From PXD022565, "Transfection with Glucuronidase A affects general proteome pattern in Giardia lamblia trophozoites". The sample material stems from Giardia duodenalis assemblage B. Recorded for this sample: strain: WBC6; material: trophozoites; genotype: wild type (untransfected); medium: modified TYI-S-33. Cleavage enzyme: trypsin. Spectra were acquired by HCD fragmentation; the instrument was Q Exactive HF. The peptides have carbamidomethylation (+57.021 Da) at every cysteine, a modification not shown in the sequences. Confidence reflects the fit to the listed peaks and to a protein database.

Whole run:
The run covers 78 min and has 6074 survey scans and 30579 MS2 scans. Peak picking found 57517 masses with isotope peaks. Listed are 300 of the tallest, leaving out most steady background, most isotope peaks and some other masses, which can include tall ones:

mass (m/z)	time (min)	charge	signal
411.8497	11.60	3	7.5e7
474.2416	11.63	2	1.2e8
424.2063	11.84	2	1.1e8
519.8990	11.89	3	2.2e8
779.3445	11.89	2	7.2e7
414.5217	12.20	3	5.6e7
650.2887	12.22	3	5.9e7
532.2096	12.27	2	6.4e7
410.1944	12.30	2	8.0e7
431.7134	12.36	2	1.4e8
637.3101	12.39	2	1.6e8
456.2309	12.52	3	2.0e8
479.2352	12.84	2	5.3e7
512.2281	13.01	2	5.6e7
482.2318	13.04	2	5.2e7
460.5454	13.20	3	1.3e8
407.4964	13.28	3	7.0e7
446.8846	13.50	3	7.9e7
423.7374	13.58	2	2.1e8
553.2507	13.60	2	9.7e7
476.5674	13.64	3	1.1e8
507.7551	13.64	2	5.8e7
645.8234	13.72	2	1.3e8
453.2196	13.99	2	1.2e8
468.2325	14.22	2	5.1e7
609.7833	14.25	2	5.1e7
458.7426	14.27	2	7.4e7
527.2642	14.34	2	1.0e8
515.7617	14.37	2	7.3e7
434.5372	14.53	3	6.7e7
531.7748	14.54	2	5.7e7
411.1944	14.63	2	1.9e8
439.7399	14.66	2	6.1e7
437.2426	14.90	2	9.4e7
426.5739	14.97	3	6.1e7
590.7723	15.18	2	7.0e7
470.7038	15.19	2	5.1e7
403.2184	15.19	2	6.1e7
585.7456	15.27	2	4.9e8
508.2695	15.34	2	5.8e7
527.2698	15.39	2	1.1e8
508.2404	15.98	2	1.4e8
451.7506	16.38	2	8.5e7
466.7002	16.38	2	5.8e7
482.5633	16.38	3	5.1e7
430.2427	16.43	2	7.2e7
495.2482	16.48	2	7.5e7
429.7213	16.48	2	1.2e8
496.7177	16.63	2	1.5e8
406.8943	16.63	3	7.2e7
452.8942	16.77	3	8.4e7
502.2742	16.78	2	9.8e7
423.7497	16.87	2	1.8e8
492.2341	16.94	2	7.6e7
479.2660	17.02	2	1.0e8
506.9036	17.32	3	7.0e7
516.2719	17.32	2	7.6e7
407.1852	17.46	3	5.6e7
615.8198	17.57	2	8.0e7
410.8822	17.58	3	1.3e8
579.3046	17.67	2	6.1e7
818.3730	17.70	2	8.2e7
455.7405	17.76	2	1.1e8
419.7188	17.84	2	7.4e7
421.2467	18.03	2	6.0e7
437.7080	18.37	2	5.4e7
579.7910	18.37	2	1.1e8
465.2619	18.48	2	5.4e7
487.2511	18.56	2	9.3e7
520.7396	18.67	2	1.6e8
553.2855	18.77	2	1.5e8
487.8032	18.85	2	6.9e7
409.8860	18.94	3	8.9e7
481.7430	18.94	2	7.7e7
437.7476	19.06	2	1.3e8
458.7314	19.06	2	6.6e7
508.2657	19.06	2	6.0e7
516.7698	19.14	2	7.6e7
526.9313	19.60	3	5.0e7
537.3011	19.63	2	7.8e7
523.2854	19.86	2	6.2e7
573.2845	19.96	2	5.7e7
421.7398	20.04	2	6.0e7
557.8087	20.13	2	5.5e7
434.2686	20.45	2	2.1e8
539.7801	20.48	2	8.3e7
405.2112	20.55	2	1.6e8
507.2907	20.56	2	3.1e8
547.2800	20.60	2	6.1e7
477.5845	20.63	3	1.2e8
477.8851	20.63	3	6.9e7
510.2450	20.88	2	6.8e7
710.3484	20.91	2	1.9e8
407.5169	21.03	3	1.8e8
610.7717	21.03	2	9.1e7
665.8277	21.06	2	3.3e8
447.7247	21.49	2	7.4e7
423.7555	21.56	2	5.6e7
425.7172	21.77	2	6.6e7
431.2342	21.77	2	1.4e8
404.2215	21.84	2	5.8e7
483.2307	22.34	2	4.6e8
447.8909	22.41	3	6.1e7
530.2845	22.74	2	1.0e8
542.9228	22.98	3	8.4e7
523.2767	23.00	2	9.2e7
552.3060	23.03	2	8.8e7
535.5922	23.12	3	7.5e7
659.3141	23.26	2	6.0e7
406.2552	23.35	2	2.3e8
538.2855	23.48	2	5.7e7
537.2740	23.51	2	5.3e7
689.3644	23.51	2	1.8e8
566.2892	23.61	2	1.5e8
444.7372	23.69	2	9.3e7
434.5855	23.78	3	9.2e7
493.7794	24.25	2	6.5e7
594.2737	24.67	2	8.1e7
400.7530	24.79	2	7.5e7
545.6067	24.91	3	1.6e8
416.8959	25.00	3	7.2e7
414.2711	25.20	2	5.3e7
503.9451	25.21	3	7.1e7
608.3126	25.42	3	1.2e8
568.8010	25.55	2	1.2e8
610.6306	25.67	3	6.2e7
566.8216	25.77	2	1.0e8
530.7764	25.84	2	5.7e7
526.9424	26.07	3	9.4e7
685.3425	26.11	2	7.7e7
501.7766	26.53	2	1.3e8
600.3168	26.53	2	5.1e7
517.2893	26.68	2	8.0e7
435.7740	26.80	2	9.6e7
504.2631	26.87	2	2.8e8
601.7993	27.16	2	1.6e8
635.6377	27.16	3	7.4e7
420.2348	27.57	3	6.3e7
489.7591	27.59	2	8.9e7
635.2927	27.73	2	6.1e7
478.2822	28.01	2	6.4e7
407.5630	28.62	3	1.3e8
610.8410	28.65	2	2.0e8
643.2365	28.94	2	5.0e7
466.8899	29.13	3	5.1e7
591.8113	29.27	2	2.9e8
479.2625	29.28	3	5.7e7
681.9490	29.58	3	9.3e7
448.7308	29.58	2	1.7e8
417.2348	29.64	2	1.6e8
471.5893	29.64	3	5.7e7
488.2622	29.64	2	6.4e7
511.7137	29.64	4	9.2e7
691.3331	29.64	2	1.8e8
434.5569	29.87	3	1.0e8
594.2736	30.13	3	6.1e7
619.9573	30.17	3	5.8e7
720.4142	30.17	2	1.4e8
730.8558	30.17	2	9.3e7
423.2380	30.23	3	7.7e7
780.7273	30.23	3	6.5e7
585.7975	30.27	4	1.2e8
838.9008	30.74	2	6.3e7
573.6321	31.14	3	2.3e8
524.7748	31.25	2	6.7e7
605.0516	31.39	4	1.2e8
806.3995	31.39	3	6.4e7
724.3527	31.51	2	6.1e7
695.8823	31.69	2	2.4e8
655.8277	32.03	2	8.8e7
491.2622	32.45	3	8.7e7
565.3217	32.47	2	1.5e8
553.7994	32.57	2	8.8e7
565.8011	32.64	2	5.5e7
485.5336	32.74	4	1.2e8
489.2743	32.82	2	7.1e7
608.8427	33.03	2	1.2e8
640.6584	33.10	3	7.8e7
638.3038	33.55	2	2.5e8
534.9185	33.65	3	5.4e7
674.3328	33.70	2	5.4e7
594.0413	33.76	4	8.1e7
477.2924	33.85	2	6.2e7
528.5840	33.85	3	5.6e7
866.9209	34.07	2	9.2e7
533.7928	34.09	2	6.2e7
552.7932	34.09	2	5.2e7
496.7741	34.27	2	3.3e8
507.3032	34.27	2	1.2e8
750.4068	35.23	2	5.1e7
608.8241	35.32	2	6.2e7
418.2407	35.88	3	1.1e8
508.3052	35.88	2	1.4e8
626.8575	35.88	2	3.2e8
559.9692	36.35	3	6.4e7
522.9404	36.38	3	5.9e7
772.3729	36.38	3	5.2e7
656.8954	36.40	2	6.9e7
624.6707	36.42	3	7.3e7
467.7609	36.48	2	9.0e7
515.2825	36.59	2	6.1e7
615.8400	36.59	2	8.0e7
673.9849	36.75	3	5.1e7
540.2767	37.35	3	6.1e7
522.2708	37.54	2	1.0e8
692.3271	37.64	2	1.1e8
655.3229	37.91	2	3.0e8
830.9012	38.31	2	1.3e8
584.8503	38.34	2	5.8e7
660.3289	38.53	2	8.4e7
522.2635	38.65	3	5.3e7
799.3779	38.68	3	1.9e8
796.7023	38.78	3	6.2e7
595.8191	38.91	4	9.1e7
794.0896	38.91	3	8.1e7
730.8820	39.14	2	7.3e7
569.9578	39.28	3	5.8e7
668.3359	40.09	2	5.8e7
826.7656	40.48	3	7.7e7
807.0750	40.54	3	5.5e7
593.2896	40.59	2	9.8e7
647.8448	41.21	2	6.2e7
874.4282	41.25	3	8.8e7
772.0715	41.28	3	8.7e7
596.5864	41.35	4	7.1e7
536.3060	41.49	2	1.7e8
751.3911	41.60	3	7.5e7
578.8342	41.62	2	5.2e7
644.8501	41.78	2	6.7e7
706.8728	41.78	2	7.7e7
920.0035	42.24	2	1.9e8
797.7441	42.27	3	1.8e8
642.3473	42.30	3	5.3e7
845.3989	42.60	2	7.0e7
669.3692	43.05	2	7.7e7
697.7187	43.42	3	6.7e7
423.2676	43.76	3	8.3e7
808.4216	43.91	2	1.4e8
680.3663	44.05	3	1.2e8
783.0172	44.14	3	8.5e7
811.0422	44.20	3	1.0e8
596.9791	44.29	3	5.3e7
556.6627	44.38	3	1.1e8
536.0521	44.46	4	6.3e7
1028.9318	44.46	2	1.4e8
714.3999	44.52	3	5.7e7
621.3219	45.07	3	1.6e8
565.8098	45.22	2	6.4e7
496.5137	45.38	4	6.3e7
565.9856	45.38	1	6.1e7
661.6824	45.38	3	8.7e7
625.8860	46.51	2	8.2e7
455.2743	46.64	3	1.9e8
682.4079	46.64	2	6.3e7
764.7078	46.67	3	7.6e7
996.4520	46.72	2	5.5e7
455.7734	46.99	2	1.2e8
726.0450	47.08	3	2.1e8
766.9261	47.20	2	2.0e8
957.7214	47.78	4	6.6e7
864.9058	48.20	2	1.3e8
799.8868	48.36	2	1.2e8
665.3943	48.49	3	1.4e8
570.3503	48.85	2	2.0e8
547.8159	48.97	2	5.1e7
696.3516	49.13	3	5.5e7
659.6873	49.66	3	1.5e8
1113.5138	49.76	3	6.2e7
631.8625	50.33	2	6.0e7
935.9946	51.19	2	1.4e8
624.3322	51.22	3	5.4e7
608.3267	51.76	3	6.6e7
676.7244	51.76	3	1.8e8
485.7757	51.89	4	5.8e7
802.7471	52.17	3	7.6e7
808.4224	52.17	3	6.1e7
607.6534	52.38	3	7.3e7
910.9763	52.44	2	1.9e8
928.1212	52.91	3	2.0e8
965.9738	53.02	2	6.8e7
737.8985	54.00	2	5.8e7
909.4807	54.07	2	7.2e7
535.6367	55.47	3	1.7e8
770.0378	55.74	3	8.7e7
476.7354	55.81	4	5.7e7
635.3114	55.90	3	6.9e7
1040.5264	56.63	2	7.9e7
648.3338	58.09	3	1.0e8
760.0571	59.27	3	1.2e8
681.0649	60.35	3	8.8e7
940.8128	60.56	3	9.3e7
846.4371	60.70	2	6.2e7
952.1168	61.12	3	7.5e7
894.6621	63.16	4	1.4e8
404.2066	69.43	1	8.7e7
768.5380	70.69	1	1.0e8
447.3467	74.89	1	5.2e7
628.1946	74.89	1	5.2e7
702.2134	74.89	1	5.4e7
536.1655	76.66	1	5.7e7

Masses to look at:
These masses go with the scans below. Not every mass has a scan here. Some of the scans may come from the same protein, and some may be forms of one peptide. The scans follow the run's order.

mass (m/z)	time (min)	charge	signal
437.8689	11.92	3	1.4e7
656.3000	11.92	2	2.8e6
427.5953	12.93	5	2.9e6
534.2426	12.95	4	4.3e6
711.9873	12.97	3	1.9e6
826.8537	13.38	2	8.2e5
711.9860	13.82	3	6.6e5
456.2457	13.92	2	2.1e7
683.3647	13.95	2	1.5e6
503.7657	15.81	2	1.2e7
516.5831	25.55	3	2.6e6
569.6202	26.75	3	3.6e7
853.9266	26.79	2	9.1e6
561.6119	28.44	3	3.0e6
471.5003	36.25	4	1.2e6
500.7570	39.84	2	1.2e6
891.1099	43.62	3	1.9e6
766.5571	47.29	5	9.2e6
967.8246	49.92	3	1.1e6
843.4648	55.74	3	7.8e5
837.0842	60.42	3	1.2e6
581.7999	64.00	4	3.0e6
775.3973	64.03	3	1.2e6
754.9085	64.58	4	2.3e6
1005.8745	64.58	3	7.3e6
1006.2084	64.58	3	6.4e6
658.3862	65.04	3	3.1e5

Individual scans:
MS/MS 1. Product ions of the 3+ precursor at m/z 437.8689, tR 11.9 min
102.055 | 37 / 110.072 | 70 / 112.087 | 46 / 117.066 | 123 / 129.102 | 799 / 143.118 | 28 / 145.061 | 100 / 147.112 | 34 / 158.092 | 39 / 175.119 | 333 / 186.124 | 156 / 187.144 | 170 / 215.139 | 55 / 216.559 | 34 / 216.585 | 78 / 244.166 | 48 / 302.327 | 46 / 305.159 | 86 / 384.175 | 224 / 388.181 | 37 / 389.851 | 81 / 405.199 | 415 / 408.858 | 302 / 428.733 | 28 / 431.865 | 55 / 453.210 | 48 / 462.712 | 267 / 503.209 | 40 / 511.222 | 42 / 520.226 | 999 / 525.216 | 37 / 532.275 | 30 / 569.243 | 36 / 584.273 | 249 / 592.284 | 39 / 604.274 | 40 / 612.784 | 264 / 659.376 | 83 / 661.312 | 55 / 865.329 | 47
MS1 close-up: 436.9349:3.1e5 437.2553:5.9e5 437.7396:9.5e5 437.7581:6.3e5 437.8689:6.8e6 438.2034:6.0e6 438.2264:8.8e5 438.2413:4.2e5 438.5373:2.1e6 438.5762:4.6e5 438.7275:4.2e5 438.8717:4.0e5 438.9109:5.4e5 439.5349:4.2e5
Best match: SGKDDAERYDR (prob. 99%)
Fragment assignments: 102.055: imm E; 112.087: imm R-NH3; 117.066: a2; 145.061: b2; 158.092: y1-NH3; 175.119: y1; 186.124: int. GK; 305.159: y4^2+; 388.181: b4; 389.851: y9^3+; 405.199: y6^2+; 408.858: y10^3+; 431.865: prec-H2O^3+; 453.210: y3; 462.712: y7^2+; 503.209: b5; 511.222: y8-H2O^2+; 520.226: y8^2+; 569.243: b10^2+; 584.273: y9^2+; 592.284: y4-NH3; 604.274: y10-NH3^2+; 612.784: y10^2+

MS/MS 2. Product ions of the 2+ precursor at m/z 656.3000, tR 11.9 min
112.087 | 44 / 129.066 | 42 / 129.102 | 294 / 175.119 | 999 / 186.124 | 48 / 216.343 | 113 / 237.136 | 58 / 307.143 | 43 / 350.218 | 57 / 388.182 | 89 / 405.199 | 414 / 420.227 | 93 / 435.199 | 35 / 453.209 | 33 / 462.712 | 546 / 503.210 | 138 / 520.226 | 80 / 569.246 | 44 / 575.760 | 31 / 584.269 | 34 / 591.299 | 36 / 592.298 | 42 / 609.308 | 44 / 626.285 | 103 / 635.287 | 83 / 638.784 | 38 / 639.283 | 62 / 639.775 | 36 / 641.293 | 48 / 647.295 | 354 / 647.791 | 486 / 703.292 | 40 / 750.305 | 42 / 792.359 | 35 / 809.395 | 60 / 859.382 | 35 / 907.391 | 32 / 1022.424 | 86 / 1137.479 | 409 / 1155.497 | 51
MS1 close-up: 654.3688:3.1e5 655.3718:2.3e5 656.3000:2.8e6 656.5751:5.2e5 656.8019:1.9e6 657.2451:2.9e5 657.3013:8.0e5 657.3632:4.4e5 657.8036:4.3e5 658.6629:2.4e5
Same neutral mass as scan 1, in a different charge state and at about the same time. The peaks in common include scan 1's b5, b10^2+, y1, y3, y6^2+, y7^2+, y8^2+ and y9^2+.
Best match: SGKDDAERYDR (prob. 99%)
Fragment assignments: 112.087: imm R-NH3; 175.119: y1; 186.124: int. GK; 388.182: b4; 405.199: y6^2+; 435.199: y3-H2O; 453.209: y3; 462.712: y7^2+; 503.210: b5; 520.226: y8^2+; 569.246: b10^2+; 575.760: y9-NH3^2+; 584.269: y9^2+; 591.299: y4-H2O; 609.308: y4; 647.295: prec-H2O^2+; 647.791: prec-NH3^2+; 703.292: b7; 792.359: y6-NH3; 809.395: y6; 859.382: b8; 907.391: y7-NH3; 1022.424: y8-NH3; 1137.479: b10

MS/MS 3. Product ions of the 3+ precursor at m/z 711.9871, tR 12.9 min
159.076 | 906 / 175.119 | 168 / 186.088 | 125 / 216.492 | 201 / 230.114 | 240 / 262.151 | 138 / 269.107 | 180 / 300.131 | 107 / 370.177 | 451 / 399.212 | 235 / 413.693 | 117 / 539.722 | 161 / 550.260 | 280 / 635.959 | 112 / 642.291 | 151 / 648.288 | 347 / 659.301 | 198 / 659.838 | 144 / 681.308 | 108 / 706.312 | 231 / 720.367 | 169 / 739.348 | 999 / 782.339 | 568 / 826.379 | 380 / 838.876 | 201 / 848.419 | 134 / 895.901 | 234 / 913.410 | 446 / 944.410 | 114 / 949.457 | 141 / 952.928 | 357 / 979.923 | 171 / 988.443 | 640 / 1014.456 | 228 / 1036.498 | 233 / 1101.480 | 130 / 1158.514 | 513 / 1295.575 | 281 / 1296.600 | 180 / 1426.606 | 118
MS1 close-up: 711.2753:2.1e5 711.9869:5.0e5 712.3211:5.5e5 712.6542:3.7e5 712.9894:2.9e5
Best match: SAANNIHMHGSTSSPNEHSR (prob. 99%)
Fragment assignments: 159.076: b2; 175.119: y1; 186.088: int. AN; 230.114: b3; 262.151: y2; 269.107: int. HM; 300.131: int. ANN; 370.177: y6^2+; 399.212: y3; 413.693: y7^2+; 642.291: y5; 648.288: y12^2+; 659.301: y18^3+; 706.312: prec-NH3^3+; 739.348: y6; 782.339: y14^2+; 826.379: y7; 838.876: y15^2+; 895.901: y16^2+; 913.410: y8; 944.410: y17-NH3^2+; 952.928: y17^2+; 979.923: y18-NH3^2+; 988.443: y18^2+; 1014.456: y9; 1101.480: y10; 1158.514: y11; 1295.575: y12; 1426.606: y13
Further peaks fit a co-eluting peptide: ATSQSTQGISSSNR, charge 2, m/z 712.34; its peaks: 550.260: y5; 720.367: y7; 848.419: y8; 1036.498: y10

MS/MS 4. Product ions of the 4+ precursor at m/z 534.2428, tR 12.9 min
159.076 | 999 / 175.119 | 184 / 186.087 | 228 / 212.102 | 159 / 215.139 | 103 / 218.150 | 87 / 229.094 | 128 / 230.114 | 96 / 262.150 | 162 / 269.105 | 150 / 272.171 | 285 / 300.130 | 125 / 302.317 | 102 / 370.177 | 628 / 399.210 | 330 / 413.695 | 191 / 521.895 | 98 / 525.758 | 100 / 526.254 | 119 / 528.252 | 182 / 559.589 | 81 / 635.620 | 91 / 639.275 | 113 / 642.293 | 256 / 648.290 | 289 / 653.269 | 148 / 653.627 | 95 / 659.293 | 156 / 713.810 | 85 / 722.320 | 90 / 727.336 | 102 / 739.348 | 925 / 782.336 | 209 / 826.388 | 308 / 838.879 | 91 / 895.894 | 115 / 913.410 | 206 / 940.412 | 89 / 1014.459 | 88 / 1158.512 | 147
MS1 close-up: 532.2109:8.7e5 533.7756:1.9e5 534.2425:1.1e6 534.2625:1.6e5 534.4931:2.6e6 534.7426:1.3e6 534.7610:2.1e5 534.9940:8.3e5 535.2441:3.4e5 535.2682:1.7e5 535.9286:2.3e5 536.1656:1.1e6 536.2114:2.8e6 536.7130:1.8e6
Same neutral mass as scan 3, in a different charge state and at about the same time. Shared peaks include that scan's y8, y9, y11, y12^2+, y14^2+, y15^2+, y16^2+ and y18^3+.
Best match: SAANNIHMHGSTSSPNEHSR (prob. 99%)
Fragment assignments: 159.076: b2; 175.119: y1; 186.087: int. AN; 212.102: b3-H2O; 229.094: int. NN; 230.114: b3; 262.150: y2; 269.105: int. HM; 300.130: int. ANN; 370.177: y6^2+; 399.210: y3; 413.695: y7^2+; 521.895: y14^3+; 528.252: y4; 559.589: y15^3+; 635.620: y17^3+; 642.293: y5; 648.290: y12^2+; 659.293: y18^3+; 713.810: y13^2+; 722.320: y6-NH3; 739.348: y6; 782.336: y14^2+; 826.388: y7; 838.879: y15^2+; 895.894: y16^2+; 913.410: y8; 1014.459: y9; 1158.512: y11

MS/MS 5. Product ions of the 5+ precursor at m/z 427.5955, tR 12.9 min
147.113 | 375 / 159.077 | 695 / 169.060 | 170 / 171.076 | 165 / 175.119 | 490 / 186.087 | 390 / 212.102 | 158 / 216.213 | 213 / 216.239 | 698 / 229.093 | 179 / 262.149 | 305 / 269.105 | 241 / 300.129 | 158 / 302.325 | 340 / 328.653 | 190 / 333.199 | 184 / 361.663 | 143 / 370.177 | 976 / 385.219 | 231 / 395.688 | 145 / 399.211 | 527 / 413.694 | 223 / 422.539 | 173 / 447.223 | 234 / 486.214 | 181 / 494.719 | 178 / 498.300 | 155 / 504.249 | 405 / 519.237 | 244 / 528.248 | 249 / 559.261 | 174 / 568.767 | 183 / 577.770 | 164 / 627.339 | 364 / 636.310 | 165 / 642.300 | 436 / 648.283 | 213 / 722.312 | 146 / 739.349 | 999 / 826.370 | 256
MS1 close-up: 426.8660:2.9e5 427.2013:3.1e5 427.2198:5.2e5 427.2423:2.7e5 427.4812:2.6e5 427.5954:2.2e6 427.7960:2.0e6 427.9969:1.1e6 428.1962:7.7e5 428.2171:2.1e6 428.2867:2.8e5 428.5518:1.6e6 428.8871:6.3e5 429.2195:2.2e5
The same neutral mass as scan 4, in a different charge state and at about the same time. Recurring here: scan 4's y3, y4, y5, y6, y6^2+, y7, y7^2+ and y12^2+.
Best match: SAANNIHMHGSTSSPNEHSR (prob. 90%)
Fragment assignments: 159.077: b2; 175.119: y1; 186.087: int. AN; 212.102: b3-H2O; 229.093: int. NN; 262.149: y2; 269.105: int. HM; 300.129: int. ANN; 361.663: y6-NH3^2+; 370.177: y6^2+; 399.211: y3; 413.694: y7^2+; 528.248: y4; 642.300: y5; 648.283: y12^2+; 722.312: y6-NH3; 739.349: y6; 826.370: y7

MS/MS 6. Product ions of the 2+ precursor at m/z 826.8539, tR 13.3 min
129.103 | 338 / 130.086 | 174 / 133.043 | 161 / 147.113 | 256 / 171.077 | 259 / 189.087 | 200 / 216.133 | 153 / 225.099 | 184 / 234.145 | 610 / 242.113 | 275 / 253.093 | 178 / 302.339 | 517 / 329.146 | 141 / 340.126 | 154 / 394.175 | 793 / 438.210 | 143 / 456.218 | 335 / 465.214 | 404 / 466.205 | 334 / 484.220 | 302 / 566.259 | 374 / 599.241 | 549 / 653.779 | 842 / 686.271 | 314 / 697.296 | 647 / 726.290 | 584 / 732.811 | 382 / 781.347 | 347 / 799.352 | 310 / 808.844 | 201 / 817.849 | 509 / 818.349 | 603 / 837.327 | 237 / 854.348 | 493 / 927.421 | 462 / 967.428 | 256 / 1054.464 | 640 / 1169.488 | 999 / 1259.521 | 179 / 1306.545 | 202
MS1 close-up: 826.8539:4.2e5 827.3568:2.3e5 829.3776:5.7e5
Best match: STASHDSIQCTACSK (prob. 99%)
Fragment assignments: 129.103: y1-H2O; 130.086: y1-NH3; 133.043: imm C(cam); 147.113: y1; 171.077: b2-H2O; 189.087: b2; 216.133: y2-H2O; 225.099: int. SH; 234.145: y2; 242.113: b3-H2O; 253.093: int. HD; 329.146: b4-H2O; 340.126: int. SHD; 394.175: y3; 456.218: a5; 465.214: y4; 466.205: b5-H2O; 484.220: b5; 566.259: y5; 599.241: b6; 653.779: y11^2+; 686.271: b7; 697.296: y12^2+; 726.290: y6; 732.811: y13^2+; 781.347: b8-H2O; 799.352: b8; 817.849: prec-H2O^2+; 818.349: prec-NH3^2+; 837.327: y7-NH3; 854.348: y7; 927.421: b9; 967.428: y8; 1054.464: y9; 1169.488: y10; 1259.521: b12; 1306.545: y11

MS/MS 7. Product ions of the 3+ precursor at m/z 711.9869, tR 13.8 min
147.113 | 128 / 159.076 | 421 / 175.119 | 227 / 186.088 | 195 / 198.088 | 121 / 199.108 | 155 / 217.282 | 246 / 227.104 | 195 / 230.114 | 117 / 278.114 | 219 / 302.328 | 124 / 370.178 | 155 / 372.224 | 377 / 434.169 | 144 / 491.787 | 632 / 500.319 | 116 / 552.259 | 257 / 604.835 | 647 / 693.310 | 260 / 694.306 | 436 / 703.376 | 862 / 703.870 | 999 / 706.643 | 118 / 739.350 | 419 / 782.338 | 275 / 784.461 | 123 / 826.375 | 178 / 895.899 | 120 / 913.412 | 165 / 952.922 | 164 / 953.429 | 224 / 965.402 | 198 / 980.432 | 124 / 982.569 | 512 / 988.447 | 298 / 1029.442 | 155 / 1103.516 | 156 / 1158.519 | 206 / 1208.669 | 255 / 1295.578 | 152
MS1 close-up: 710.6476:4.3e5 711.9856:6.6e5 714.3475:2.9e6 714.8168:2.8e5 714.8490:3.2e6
Same precursor as scan 3. Recurring here: that scan's y7, y8, y11, y12, y14^2+, y16^2+, y17^2+ and y18^2+.
Best match: SAANNIHMHGSTSSPNEHSR (prob. 99%)
Fragment assignments: 159.076: b2; 175.119: y1; 230.114: b3; 370.178: y6^2+; 739.350: y6; 782.338: y14^2+; 826.375: y7; 895.899: y16^2+; 913.412: y8; 952.922: y17^2+; 953.429: y17^2+ isotope; 980.432: b19^2+; 988.447: y18^2+; 1158.519: y11; 1295.578: y12

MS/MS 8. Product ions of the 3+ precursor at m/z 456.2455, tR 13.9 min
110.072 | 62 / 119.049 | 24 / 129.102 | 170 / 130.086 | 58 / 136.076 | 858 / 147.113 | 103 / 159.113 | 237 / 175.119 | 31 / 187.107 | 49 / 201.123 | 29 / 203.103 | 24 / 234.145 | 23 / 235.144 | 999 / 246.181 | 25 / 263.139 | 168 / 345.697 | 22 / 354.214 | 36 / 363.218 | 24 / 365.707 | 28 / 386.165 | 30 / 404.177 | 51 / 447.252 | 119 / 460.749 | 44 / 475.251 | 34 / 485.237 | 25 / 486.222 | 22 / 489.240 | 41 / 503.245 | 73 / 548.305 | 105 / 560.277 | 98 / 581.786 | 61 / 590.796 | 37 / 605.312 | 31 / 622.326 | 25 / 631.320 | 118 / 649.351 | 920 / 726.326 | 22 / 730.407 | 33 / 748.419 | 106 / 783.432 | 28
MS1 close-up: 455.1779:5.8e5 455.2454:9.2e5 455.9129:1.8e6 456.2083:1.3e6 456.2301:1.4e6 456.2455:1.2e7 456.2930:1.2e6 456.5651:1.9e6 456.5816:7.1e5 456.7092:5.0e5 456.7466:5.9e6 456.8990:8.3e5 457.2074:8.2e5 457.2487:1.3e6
Best match: KLHDQIAAENAR picked at isotope +1 (prob. 85%)
Fragment assignments: 110.072: imm H; 175.119: y1; 485.237: y9-H2O^2+; 489.240: y4; 560.277: y5; 622.326: b5; 631.320: y6

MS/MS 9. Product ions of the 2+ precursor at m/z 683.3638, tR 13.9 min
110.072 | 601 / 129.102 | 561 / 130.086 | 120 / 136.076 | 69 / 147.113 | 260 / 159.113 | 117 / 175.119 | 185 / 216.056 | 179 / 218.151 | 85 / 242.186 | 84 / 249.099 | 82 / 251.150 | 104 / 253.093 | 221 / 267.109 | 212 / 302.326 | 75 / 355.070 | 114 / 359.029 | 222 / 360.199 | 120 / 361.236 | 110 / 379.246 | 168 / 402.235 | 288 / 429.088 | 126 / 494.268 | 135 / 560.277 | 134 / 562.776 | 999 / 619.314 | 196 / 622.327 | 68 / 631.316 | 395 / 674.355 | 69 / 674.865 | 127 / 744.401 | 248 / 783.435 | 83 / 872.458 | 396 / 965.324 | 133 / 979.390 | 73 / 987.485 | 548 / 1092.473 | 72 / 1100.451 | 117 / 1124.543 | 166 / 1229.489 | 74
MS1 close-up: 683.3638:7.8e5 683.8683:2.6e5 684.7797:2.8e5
Best match: KLHDQIAAENAR (prob. 99%)
Fragment assignments: 110.072: imm H; 175.119: y1; 242.186: b2; 251.150: int. LH; 253.093: int. HD; 360.199: y3; 361.236: b3-H2O; 379.246: b3; 494.268: b4; 560.277: y5; 562.776: y10^2+; 619.314: y11^2+; 622.327: b5; 631.316: y6; 674.355: prec-H2O^2+; 744.401: y7; 872.458: y8; 987.485: y9; 1124.543: y10
Further peaks fit a co-eluting peptide: HECASCGYPSAK, charge 2, m/z 683.78; its peaks: 147.113: y1; 218.151: y2; 267.109: b2; 402.235: y4; 965.324: b8; 1100.451: y10; 1229.489: y11

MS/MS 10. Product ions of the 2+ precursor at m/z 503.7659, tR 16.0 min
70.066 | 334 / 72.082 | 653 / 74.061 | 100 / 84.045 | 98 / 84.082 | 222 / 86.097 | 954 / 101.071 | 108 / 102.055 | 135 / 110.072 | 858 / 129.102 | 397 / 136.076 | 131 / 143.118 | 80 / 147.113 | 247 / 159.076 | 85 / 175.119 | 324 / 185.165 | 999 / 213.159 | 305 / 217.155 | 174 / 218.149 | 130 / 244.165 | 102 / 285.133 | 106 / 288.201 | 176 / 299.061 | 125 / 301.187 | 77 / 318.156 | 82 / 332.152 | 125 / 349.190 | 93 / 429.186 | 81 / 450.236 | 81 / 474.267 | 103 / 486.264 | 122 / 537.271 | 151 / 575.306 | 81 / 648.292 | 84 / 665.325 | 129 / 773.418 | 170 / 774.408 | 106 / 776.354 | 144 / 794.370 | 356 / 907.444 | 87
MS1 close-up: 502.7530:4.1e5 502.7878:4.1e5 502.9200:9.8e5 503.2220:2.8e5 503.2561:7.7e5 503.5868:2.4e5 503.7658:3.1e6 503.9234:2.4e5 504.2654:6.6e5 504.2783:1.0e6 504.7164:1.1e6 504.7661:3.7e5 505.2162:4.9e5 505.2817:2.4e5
Best match: VLEQSTMAK (prob. 99%)
Fragment assignments: 72.082: imm V; 74.061: imm T; 84.045: imm E-H2O; 84.082: imm K-NH3; 86.097: imm L/I; 101.071: imm Q; 102.055: imm E; 129.102: y1-H2O; 147.113: y1; 185.165: a2; 213.159: b2; 218.149: y2; 349.190: y3; 450.236: y4; 537.271: y5; 665.325: y6; 776.354: y7-H2O; 794.370: y7; 907.444: y8

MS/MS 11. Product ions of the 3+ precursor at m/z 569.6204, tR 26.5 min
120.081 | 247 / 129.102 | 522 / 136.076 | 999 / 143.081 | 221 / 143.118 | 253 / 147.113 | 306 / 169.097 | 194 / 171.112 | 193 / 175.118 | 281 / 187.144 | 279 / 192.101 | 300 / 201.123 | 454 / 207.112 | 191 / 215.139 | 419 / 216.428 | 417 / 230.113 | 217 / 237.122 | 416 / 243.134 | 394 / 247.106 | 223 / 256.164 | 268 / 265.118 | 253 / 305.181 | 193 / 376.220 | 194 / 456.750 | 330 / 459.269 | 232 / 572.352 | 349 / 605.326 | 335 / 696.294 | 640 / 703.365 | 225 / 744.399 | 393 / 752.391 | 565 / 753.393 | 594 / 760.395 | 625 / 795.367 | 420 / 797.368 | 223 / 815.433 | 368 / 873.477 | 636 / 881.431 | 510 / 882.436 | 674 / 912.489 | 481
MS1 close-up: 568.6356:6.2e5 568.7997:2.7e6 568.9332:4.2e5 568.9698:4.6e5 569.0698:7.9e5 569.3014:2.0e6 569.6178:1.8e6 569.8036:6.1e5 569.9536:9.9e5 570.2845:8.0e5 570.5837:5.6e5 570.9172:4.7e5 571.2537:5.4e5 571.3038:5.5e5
Best match: HVGADTDVPAGDIGVGAR (prob. 90%)
Fragment assignments: 175.118: y1; 456.750: y10^2+; 459.269: y5; 572.352: y6; 696.294: b7; 744.399: y8; 795.367: b8; 815.433: y9; 912.489: y10

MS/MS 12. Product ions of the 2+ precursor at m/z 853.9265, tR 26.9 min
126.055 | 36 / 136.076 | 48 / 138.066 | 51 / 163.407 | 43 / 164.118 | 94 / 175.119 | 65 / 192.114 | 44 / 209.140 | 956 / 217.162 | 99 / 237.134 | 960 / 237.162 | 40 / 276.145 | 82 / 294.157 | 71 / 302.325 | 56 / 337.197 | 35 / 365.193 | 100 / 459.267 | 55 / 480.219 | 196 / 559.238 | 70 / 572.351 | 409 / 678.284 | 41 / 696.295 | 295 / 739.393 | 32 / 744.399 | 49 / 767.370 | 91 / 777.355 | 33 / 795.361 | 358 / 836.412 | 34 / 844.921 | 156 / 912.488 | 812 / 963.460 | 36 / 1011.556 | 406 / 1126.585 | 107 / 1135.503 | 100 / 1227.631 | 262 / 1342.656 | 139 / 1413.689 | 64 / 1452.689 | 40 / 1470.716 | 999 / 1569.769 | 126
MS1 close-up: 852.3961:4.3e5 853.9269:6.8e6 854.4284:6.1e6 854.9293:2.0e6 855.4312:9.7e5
The same neutral mass as scan 11, in a different charge state and at about the same time. The peaks in common include scan 11's b7, b8, y1, y5, y6, y8 and y10.
Best match: HVGADTDVPAGDIGVGAR (prob. 99%)
Fragment assignments: 175.119: y1; 209.140: a2; 237.134: b2; 276.145: b3-H2O; 294.157: b3; 337.197: a4; 365.193: b4; 459.267: y5; 480.219: b5; 572.351: y6; 678.284: b7-H2O; 696.295: b7; 744.399: y8; 767.370: a8; 777.355: b8-H2O; 795.361: b8; 844.921: prec-H2O^2+; 912.488: y10; 963.460: b10; 1011.556: y11; 1126.585: y12; 1135.503: b12; 1227.631: y13; 1342.656: y14; 1413.689: y15; 1470.716: y16

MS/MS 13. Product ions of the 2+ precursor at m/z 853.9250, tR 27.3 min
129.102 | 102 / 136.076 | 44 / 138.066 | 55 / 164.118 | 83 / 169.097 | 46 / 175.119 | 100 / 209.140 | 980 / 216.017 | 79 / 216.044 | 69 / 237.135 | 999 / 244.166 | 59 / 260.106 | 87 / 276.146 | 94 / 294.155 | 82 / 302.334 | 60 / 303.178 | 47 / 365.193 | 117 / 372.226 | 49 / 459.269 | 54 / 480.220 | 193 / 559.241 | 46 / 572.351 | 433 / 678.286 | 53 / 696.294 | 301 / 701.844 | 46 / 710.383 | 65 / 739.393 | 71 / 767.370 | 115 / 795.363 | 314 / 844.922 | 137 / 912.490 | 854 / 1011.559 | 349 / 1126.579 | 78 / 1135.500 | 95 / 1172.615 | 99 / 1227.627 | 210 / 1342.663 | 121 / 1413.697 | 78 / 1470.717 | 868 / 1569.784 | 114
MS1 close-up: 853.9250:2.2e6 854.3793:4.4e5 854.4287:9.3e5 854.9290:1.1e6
The same precursor as scan 12 and at about the same time. The peaks in common include scan 12's y6, y10, y11, y12, y13, y14, y15 and y16.
Best match: HVGADTDVPAGDIGVGAR (prob. 99%)
Fragment assignments: 169.097: int. PA; 175.119: y1; 209.140: a2; 237.135: b2; 276.146: b3-H2O; 294.155: b3; 303.178: y3; 365.193: b4; 459.269: y5; 480.220: b5; 572.351: y6; 678.286: b7-H2O; 696.294: b7; 767.370: a8; 795.363: b8; 844.922: prec-H2O^2+; 912.490: y10; 1011.559: y11; 1126.579: y12; 1135.500: b12; 1227.627: y13; 1342.663: y14; 1413.697: y15; 1470.717: y16; 1569.784: y17

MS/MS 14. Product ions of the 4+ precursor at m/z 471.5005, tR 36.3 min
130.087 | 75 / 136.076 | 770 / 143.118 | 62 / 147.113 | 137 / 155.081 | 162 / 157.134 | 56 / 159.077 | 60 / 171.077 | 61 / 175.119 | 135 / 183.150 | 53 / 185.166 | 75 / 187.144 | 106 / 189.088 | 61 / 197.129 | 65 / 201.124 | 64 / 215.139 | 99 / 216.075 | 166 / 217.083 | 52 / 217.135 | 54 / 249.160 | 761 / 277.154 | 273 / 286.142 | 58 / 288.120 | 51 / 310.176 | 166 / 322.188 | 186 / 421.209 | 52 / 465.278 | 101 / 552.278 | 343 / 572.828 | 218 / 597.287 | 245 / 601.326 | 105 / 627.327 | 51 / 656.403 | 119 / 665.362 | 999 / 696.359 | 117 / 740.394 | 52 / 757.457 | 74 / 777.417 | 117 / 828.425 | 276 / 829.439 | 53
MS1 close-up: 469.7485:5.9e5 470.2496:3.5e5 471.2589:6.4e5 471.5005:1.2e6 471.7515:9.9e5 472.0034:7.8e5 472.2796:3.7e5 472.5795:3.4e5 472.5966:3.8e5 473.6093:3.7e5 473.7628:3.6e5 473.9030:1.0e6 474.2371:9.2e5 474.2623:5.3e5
Best match: LTDPEKFKDIVSAEYK (prob. 90%)
Fragment assignments: 130.087: y1-NH3; 136.076: imm Y; 147.113: y1; 187.144: a2; 197.129: b2-H2O; 215.139: b2; 288.120: int. SAE; 310.176: y2; 421.209: y3-H2O; 597.287: y5; 696.359: y6; 777.417: y13^2+

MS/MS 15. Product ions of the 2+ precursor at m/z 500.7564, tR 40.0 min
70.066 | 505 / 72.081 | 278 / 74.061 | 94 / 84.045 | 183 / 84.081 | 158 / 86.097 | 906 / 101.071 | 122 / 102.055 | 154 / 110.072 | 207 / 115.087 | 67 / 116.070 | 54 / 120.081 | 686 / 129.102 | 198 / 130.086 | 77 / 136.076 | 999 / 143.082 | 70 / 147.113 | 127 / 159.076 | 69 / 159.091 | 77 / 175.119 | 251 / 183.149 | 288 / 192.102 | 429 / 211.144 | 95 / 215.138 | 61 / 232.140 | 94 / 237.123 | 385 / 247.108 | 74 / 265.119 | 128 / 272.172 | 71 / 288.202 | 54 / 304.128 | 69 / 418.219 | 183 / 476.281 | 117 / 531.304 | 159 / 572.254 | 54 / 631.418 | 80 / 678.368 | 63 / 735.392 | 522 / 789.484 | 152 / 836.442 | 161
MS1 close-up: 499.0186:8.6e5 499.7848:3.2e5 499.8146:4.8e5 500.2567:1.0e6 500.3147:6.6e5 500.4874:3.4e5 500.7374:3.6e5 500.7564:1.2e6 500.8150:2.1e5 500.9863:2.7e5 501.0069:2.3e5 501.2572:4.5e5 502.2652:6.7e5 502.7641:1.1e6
Best match: YTGFLWGR picked at isotope +1 (prob. 99%)
Fragment assignments: 74.061: imm T; 86.097: imm L/I; 120.081: imm F; 136.076: imm Y; 159.076: int. TG; 159.091: imm W; 175.119: y1; 232.140: y2; 237.123: a2; 247.108: b2-H2O; 265.119: b2; 304.128: b3-H2O; 418.219: y3; 531.304: y4; 678.368: y5; 735.392: y6; 836.442: y7

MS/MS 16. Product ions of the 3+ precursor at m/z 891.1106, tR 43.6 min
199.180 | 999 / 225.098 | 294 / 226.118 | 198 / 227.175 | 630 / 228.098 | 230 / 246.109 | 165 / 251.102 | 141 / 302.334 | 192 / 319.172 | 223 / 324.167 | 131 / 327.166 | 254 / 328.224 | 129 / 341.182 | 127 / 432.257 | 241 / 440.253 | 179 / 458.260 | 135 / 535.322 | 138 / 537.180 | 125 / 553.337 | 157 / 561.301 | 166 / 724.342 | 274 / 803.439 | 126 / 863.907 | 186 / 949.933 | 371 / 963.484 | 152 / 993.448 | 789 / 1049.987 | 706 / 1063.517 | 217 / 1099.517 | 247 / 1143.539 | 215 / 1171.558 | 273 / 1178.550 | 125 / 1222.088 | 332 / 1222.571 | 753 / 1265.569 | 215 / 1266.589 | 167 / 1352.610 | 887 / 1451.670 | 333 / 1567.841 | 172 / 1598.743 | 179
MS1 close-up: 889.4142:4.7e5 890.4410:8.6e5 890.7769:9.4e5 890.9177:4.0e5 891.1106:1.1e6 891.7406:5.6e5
Best match: LLTGSVLSGDQFVSSDEMNKELGSR picked at isotope +2 (prob. 99%)
Fragment assignments: 199.180: a2; 227.175: b2; 228.098: int. TGS-H2O; 246.109: int. TGS; 319.172: y3; 328.224: b3; 432.257: y4; 553.337: b6-H2O; 561.301: y5; 803.439: y7; 863.907: y15^2+; 949.933: y17^2+; 993.448: y18^2+; 1049.987: y19^2+; 1063.517: y9; 1099.517: y20^2+; 1171.558: y22^2+; 1178.550: y10; 1222.088: y23^2+; 1265.569: y11; 1352.610: y12; 1451.670: y13; 1598.743: y14

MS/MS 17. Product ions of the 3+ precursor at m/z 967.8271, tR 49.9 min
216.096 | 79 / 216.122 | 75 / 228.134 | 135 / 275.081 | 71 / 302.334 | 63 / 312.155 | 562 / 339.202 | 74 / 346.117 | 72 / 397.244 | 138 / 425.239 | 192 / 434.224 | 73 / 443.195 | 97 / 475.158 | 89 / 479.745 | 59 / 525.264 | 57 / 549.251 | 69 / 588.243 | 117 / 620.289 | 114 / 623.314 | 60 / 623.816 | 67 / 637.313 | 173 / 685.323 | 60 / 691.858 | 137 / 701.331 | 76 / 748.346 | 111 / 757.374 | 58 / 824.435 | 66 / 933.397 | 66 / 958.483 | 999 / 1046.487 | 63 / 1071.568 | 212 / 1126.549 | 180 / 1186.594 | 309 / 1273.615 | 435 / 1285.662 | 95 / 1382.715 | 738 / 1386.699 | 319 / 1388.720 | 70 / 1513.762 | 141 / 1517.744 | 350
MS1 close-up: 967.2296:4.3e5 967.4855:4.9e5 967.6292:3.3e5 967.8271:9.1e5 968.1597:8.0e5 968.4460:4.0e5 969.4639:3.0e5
Best match: AGVLSTTGHSTNFIMPVDLPIQADESAK picked at isotope +2 (prob. 99%)
Fragment assignments: 216.096: int. TN; 228.134: b3; 312.155: int. PVD; 339.202: int. PIQ; 425.239: int. PVDL; 434.224: y4; 443.195: int. MPVD; 479.745: y9^2+; 525.264: int. PIQAD; 549.251: y5; 620.289: y6; 637.313: b13^2+; 691.858: y13^2+; 748.346: y7; 757.374: y14^2+; 958.483: y9; 1071.568: y10; 1126.549: b12; 1186.594: y11; 1273.615: b13; 1285.662: y12; 1382.715: y13; 1386.699: b14; 1513.762: y14; 1517.744: b15

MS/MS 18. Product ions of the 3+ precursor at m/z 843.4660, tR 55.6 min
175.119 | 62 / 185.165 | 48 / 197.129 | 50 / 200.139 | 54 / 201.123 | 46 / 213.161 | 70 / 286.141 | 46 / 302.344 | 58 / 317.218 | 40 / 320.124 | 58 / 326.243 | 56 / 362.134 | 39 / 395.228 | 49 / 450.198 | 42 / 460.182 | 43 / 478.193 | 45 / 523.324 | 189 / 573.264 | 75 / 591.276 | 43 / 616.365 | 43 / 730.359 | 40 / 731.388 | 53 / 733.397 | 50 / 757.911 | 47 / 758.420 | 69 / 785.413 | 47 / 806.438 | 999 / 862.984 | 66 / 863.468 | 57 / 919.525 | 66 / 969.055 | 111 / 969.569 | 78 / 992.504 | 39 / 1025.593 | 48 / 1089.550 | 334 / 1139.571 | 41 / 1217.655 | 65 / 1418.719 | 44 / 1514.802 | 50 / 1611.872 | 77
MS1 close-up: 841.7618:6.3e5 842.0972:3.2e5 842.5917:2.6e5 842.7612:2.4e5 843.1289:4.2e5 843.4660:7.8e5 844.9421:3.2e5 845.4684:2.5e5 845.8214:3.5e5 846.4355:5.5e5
Best match: GTDGFIVLLPPSLKPQMPYVAQR picked at isotope +1 (prob. 99%)
Fragment assignments: 175.119: y1; 185.165: int. IV-CO; 201.123: int. SL; 213.161: int. IV; 320.124: int. DGF; 326.243: int. IVL; 395.228: int. LPPS; 450.198: a5; 460.182: b5-H2O; 478.193: b5; 523.324: int. PPSLK; 573.264: b6-H2O; 591.276: b6; 733.397: y6; 757.911: y13^2+; 785.413: b8-H2O; 806.438: y14^2+; 862.984: y15^2+; 919.525: y16^2+; 969.055: y17^2+; 992.504: y8; 1025.593: y18^2+; 1089.550: y9; 1217.655: y10; 1514.802: y13; 1611.872: y14

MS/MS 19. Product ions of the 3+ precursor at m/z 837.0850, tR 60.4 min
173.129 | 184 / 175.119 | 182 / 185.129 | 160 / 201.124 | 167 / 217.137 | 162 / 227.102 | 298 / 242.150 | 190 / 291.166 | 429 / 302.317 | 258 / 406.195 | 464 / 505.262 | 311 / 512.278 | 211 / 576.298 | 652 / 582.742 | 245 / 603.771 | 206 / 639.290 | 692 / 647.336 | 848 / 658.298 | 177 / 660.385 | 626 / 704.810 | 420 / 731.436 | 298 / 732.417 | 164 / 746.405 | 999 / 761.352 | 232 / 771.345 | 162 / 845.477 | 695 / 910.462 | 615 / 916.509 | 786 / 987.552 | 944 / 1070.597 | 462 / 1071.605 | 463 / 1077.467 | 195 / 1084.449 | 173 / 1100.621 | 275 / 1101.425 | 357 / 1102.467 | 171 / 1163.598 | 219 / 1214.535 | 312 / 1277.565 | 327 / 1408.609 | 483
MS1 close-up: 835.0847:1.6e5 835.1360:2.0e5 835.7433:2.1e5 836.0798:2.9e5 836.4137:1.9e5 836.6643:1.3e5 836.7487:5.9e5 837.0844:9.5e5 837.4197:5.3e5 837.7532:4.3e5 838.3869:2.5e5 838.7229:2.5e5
Best match: LSSFNDREQEAMIAAVVAAVDSGK picked at isotope +1 (prob. 99%)
Fragment assignments: 173.129: a2; 185.129: int. IA; 201.124: b2; 242.150: int. AAV; 291.166: y3; 406.195: y4; 505.262: y5; 576.298: y6; 603.771: b10^2+; 639.290: b11^2+; 647.336: y7; 704.810: b12^2+; 746.405: y8; 761.352: b13^2+; 845.477: y9; 916.509: y10; 987.552: y11; 1100.621: y12; 1277.565: b11; 1408.609: b12

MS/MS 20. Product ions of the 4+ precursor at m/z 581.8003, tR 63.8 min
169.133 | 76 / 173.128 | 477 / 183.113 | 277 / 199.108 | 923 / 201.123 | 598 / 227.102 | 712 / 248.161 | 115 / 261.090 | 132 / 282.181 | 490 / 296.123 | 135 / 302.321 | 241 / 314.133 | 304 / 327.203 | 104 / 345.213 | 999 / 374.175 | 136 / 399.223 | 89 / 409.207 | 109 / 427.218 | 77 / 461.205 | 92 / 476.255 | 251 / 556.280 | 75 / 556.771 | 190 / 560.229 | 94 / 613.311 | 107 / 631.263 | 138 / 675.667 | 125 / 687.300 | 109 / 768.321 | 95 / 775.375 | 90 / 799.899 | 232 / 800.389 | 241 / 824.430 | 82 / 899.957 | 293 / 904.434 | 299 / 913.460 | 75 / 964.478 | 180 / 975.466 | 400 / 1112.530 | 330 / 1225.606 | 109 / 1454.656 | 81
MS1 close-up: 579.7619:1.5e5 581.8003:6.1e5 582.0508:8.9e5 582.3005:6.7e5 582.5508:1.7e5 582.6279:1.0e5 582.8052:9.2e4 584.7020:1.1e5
Best match: LSVPESIMELLHASGFHMPTK (prob. 99%)
Fragment assignments: 173.128: a2; 183.113: b2-H2O; 199.108: int. PT; 201.123: b2; 227.102: int. PE; 248.161: y2; 261.090: int. ME; 282.181: b3-H2O; 296.123: int. PES-H2O; 314.133: int. PES; 327.203: y3-H2O; 345.213: y3; 374.175: int. IME; 409.207: y7^2+; 427.218: int. PESI; 461.205: int. ESIM; 476.255: y4; 556.771: y10^2+; 613.311: b6; 675.667: y18^3+; 687.300: int. PESIME; 799.899: y14^2+; 800.389: y7-NH3; 899.957: y16^2+; 904.434: y8; 964.478: y17^2+; 975.466: y9; 1112.530: y10; 1225.606: y11

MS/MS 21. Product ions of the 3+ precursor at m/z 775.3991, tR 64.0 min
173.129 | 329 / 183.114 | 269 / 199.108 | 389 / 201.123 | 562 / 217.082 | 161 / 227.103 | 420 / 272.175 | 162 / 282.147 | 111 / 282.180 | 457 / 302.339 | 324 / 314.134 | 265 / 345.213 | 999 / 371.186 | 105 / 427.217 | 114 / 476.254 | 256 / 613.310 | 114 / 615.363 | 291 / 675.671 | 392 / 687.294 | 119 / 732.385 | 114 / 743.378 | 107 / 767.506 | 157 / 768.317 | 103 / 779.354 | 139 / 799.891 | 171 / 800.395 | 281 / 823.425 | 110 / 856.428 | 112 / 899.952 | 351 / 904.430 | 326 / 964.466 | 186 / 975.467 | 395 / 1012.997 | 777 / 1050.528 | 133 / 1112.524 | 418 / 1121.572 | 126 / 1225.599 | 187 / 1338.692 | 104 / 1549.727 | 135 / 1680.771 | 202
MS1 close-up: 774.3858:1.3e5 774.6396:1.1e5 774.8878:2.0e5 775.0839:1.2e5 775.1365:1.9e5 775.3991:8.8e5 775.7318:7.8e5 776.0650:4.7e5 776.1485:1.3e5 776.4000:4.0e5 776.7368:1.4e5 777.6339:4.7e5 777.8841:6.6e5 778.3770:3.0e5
Same neutral mass as scan 20, in a different charge state and at about the same time. Recurring here: that scan's y4, y8, y9, y10, y11, y14^2+, y16^2+ and y17^2+.
Best match: LSVPESIMELLHASGFHMPTK (prob. 99%)
Fragment assignments: 173.129: a2; 183.114: b2-H2O; 199.108: int. PT; 201.123: b2; 217.082: int. ES; 227.103: int. PE; 282.180: b3-H2O; 314.134: int. PES; 345.213: y3; 427.217: int. PESI; 476.254: y4; 613.310: b6; 687.294: int. PESIME; 799.891: y14^2+; 800.395: y14^2+ isotope; 856.428: b16^2+; 899.952: y16^2+; 904.430: y8; 964.466: y17^2+; 975.467: y9; 1012.997: y18^2+; 1112.524: y10; 1225.599: y11; 1338.692: y12

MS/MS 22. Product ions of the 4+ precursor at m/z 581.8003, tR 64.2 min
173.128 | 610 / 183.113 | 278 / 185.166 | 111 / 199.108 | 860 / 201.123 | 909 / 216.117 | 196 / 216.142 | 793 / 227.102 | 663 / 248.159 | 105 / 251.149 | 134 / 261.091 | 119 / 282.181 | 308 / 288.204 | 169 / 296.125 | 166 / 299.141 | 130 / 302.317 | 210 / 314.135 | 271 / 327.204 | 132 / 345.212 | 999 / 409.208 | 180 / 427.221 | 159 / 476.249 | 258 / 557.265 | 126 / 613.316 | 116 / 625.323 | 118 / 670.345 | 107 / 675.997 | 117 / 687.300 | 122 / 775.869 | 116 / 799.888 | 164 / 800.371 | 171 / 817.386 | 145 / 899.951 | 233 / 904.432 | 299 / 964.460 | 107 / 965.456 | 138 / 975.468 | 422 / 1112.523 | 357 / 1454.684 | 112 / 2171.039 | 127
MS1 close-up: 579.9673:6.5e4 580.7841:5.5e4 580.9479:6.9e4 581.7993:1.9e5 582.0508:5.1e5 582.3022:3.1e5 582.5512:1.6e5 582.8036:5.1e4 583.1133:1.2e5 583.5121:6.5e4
Same precursor as scan 20 and at about the same time. The peaks in common include that scan's y4, y7^2+, y8, y9, y10, y14^2+, y16^2+ and y17^2+.
Best match: LSVPESIMELLHASGFHMPTK (prob. 99%)
Fragment assignments: 173.128: a2; 183.113: b2-H2O; 199.108: int. PT; 201.123: b2; 227.102: int. PE; 248.159: y2; 251.149: int. LH; 261.091: int. ME; 282.181: b3-H2O; 296.125: int. PES-H2O; 314.135: int. PES; 327.204: y3-H2O; 345.212: y3; 409.208: y7^2+; 476.249: y4; 613.316: b6; 687.300: int. PESIME; 799.888: y14^2+; 800.371: y7-NH3; 899.951: y16^2+; 904.432: y8; 964.460: y17^2+; 975.468: y9; 1112.523: y10

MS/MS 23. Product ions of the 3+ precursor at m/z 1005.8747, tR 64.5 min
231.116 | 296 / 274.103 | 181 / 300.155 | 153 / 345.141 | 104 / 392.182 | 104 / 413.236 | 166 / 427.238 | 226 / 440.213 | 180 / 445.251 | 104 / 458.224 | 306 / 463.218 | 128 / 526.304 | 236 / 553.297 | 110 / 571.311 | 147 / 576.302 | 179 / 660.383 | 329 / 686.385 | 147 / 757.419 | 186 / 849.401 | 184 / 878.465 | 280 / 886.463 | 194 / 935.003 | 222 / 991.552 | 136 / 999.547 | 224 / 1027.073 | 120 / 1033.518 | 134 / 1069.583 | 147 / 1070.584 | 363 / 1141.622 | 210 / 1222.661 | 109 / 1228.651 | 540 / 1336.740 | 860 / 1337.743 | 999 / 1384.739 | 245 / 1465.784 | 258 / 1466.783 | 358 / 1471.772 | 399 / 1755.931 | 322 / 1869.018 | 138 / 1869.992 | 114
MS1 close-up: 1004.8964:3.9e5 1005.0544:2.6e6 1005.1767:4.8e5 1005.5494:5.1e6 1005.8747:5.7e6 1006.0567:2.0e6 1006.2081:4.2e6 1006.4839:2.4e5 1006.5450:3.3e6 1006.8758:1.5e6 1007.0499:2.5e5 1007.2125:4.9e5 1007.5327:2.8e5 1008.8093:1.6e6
Best match: LASADIYDLAIIGGGISGVSAALEASHTTLK picked at isotope +1 (prob. 99%)
Fragment assignments: 274.103: int. SAD; 300.155: int. ADI; 345.141: int. ASAD; 392.182: int. DIY; 413.236: int. DLAI; 440.213: b5-H2O; 458.224: b5; 463.218: int. ADIY; 553.297: b6-H2O; 571.311: b6; 686.385: y6; 757.419: y7; 849.401: b8; 878.465: y19^2+; 886.463: y8; 935.003: y20^2+; 991.552: y21^2+; 999.547: y9; 1027.073: y22^2+; 1033.518: b10; 1070.584: y10; 1141.622: y11; 1222.661: y25^2+; 1228.651: y12; 1384.739: y14; 1471.772: y15; 1755.931: y19; 1869.018: y20

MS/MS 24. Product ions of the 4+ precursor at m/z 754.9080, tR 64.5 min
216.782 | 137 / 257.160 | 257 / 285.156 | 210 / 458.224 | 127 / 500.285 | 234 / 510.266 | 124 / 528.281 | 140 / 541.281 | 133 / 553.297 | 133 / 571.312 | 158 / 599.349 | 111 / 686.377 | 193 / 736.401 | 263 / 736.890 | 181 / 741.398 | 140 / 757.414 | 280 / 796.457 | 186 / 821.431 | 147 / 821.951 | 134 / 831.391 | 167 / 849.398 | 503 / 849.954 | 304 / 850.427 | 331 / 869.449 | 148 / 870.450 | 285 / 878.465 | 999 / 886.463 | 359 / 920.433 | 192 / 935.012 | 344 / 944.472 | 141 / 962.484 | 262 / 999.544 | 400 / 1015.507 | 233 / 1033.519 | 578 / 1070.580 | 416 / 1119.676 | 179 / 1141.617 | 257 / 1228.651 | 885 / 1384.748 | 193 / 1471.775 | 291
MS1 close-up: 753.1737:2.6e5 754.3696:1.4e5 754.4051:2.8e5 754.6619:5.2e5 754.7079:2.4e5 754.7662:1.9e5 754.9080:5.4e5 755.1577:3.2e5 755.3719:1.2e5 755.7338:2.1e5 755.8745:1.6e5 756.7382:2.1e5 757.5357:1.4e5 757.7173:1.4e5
Best match: LASADIYDLAIIGGGISGVSAALEASHTTLK picked at isotope +2 (prob. 99%)
Fragment assignments: 285.156: int. IGGG; 458.224: b5; 500.285: y9^2+; 553.297: b6-H2O; 571.312: b6; 599.349: y5; 686.377: y6; 736.401: y15^2+; 757.414: y7; 821.431: y17^2+; 831.391: b8-H2O; 849.398: b8; 849.954: y18^2+; 869.449: y8-NH3; 870.450: y8-NH3 isotope; 878.465: y19^2+; 886.463: y8; 935.012: y20^2+; 944.472: b9-H2O; 962.484: b9; 999.544: y9; 1015.507: b10-H2O; 1033.519: b10; 1070.580: y10; 1141.617: y11; 1228.651: y12; 1384.748: y14; 1471.775: y15

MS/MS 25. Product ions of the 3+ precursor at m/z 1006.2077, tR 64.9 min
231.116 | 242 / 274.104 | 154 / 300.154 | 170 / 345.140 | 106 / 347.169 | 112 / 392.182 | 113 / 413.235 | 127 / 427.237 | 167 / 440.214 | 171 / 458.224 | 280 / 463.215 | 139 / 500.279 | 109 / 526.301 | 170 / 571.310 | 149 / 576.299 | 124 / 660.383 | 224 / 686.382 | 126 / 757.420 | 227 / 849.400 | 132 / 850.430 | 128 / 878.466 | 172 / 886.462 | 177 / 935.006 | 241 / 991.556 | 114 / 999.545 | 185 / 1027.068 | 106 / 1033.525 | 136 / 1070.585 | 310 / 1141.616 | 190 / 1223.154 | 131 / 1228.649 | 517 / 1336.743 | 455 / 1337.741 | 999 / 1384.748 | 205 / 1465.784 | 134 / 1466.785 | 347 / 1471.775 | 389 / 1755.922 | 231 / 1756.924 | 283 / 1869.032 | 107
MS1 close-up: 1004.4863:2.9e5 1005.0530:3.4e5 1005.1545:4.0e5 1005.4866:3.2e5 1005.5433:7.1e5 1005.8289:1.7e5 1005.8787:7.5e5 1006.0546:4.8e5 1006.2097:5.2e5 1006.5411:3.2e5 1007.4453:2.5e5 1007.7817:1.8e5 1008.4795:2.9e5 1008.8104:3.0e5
Best match: LASADIYDLAIIGGGISGVSAALEASHTTLK picked at isotope +2 (prob. 99%)
Fragment assignments: 274.104: int. SAD; 300.154: int. ADI; 345.140: int. ASAD; 392.182: int. DIY; 440.214: b5-H2O; 458.224: b5; 463.215: int. ADIY; 500.279: y9^2+; 571.310: b6; 686.382: y6; 757.420: y7; 849.400: b8; 878.466: y19^2+; 886.462: y8; 935.006: y20^2+; 991.556: y21^2+; 999.545: y9; 1027.068: y22^2+; 1033.525: b10; 1070.585: y10; 1141.616: y11; 1228.649: y12; 1384.748: y14; 1471.775: y15; 1755.922: y19; 1756.924: y19 isotope

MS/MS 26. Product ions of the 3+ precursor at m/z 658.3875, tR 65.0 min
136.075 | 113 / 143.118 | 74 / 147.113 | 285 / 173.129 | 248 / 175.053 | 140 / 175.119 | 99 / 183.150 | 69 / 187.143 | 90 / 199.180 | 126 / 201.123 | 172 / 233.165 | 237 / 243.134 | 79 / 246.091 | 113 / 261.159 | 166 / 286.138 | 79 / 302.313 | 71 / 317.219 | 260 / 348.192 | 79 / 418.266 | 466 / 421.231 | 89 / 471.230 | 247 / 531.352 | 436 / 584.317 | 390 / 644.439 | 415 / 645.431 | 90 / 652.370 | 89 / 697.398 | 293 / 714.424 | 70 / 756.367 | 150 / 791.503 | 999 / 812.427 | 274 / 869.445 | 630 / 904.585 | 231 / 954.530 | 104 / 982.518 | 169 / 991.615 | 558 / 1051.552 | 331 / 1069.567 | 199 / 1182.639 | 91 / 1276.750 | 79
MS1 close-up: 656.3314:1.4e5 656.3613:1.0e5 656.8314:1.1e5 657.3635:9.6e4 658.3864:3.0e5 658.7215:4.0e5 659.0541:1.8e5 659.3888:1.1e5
Best match: GRQELIDGLSLFILTGLK (prob. 99%)
Fragment assignments: 147.113: y1; 201.123: y4-NH3^2+; 233.165: int. LF-CO; 243.134: int. EL; 261.159: int. LF; 286.138: int. IDG; 317.219: y3; 348.192: int. SLF; 418.266: y4; 471.230: b4; 531.352: y5; 584.317: b5; 644.439: y6; 697.398: b6; 791.503: y7; 812.427: b7; 869.445: b8; 904.585: y8; 991.615: y9; 1051.552: b10-H2O; 1069.567: b10; 1182.639: b11; 1276.750: y12

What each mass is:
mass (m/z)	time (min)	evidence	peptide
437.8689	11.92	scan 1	SGKDDAERYDR
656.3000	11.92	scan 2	SGKDDAERYDR
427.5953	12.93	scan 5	SAANNIHMHGSTSSPNEHSR
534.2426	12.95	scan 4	SAANNIHMHGSTSSPNEHSR
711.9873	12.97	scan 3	SAANNIHMHGSTSSPNEHSR
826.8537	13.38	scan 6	STASHDSIQCTACSK
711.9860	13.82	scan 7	SAANNIHMHGSTSSPNEHSR
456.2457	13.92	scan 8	KLHDQIAAENAR picked at isotope +1
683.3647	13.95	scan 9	KLHDQIAAENAR
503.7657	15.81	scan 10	VLEQSTMAK
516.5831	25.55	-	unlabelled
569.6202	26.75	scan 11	HVGADTDVPAGDIGVGAR
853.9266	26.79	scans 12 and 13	HVGADTDVPAGDIGVGAR
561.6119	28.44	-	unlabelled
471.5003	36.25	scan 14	LTDPEKFKDIVSAEYK
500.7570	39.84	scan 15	YTGFLWGR picked at isotope +1
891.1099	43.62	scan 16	LLTGSVLSGDQFVSSDEMNKELGSR picked at isotope +2
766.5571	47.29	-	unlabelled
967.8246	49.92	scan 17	AGVLSTTGHSTNFIMPVDLPIQADESAK picked at isotope +2
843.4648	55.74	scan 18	GTDGFIVLLPPSLKPQMPYVAQR picked at isotope +1
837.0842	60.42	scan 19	LSSFNDREQEAMIAAVVAAVDSGK picked at isotope +1
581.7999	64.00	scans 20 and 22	LSVPESIMELLHASGFHMPTK
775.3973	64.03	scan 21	LSVPESIMELLHASGFHMPTK
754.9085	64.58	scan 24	LASADIYDLAIIGGGISGVSAALEASHTTLK picked at isotope +2
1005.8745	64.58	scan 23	LASADIYDLAIIGGGISGVSAALEASHTTLK picked at isotope +1
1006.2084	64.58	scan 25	LASADIYDLAIIGGGISGVSAALEASHTTLK picked at isotope +2
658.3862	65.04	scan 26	GRQELIDGLSLFILTGLK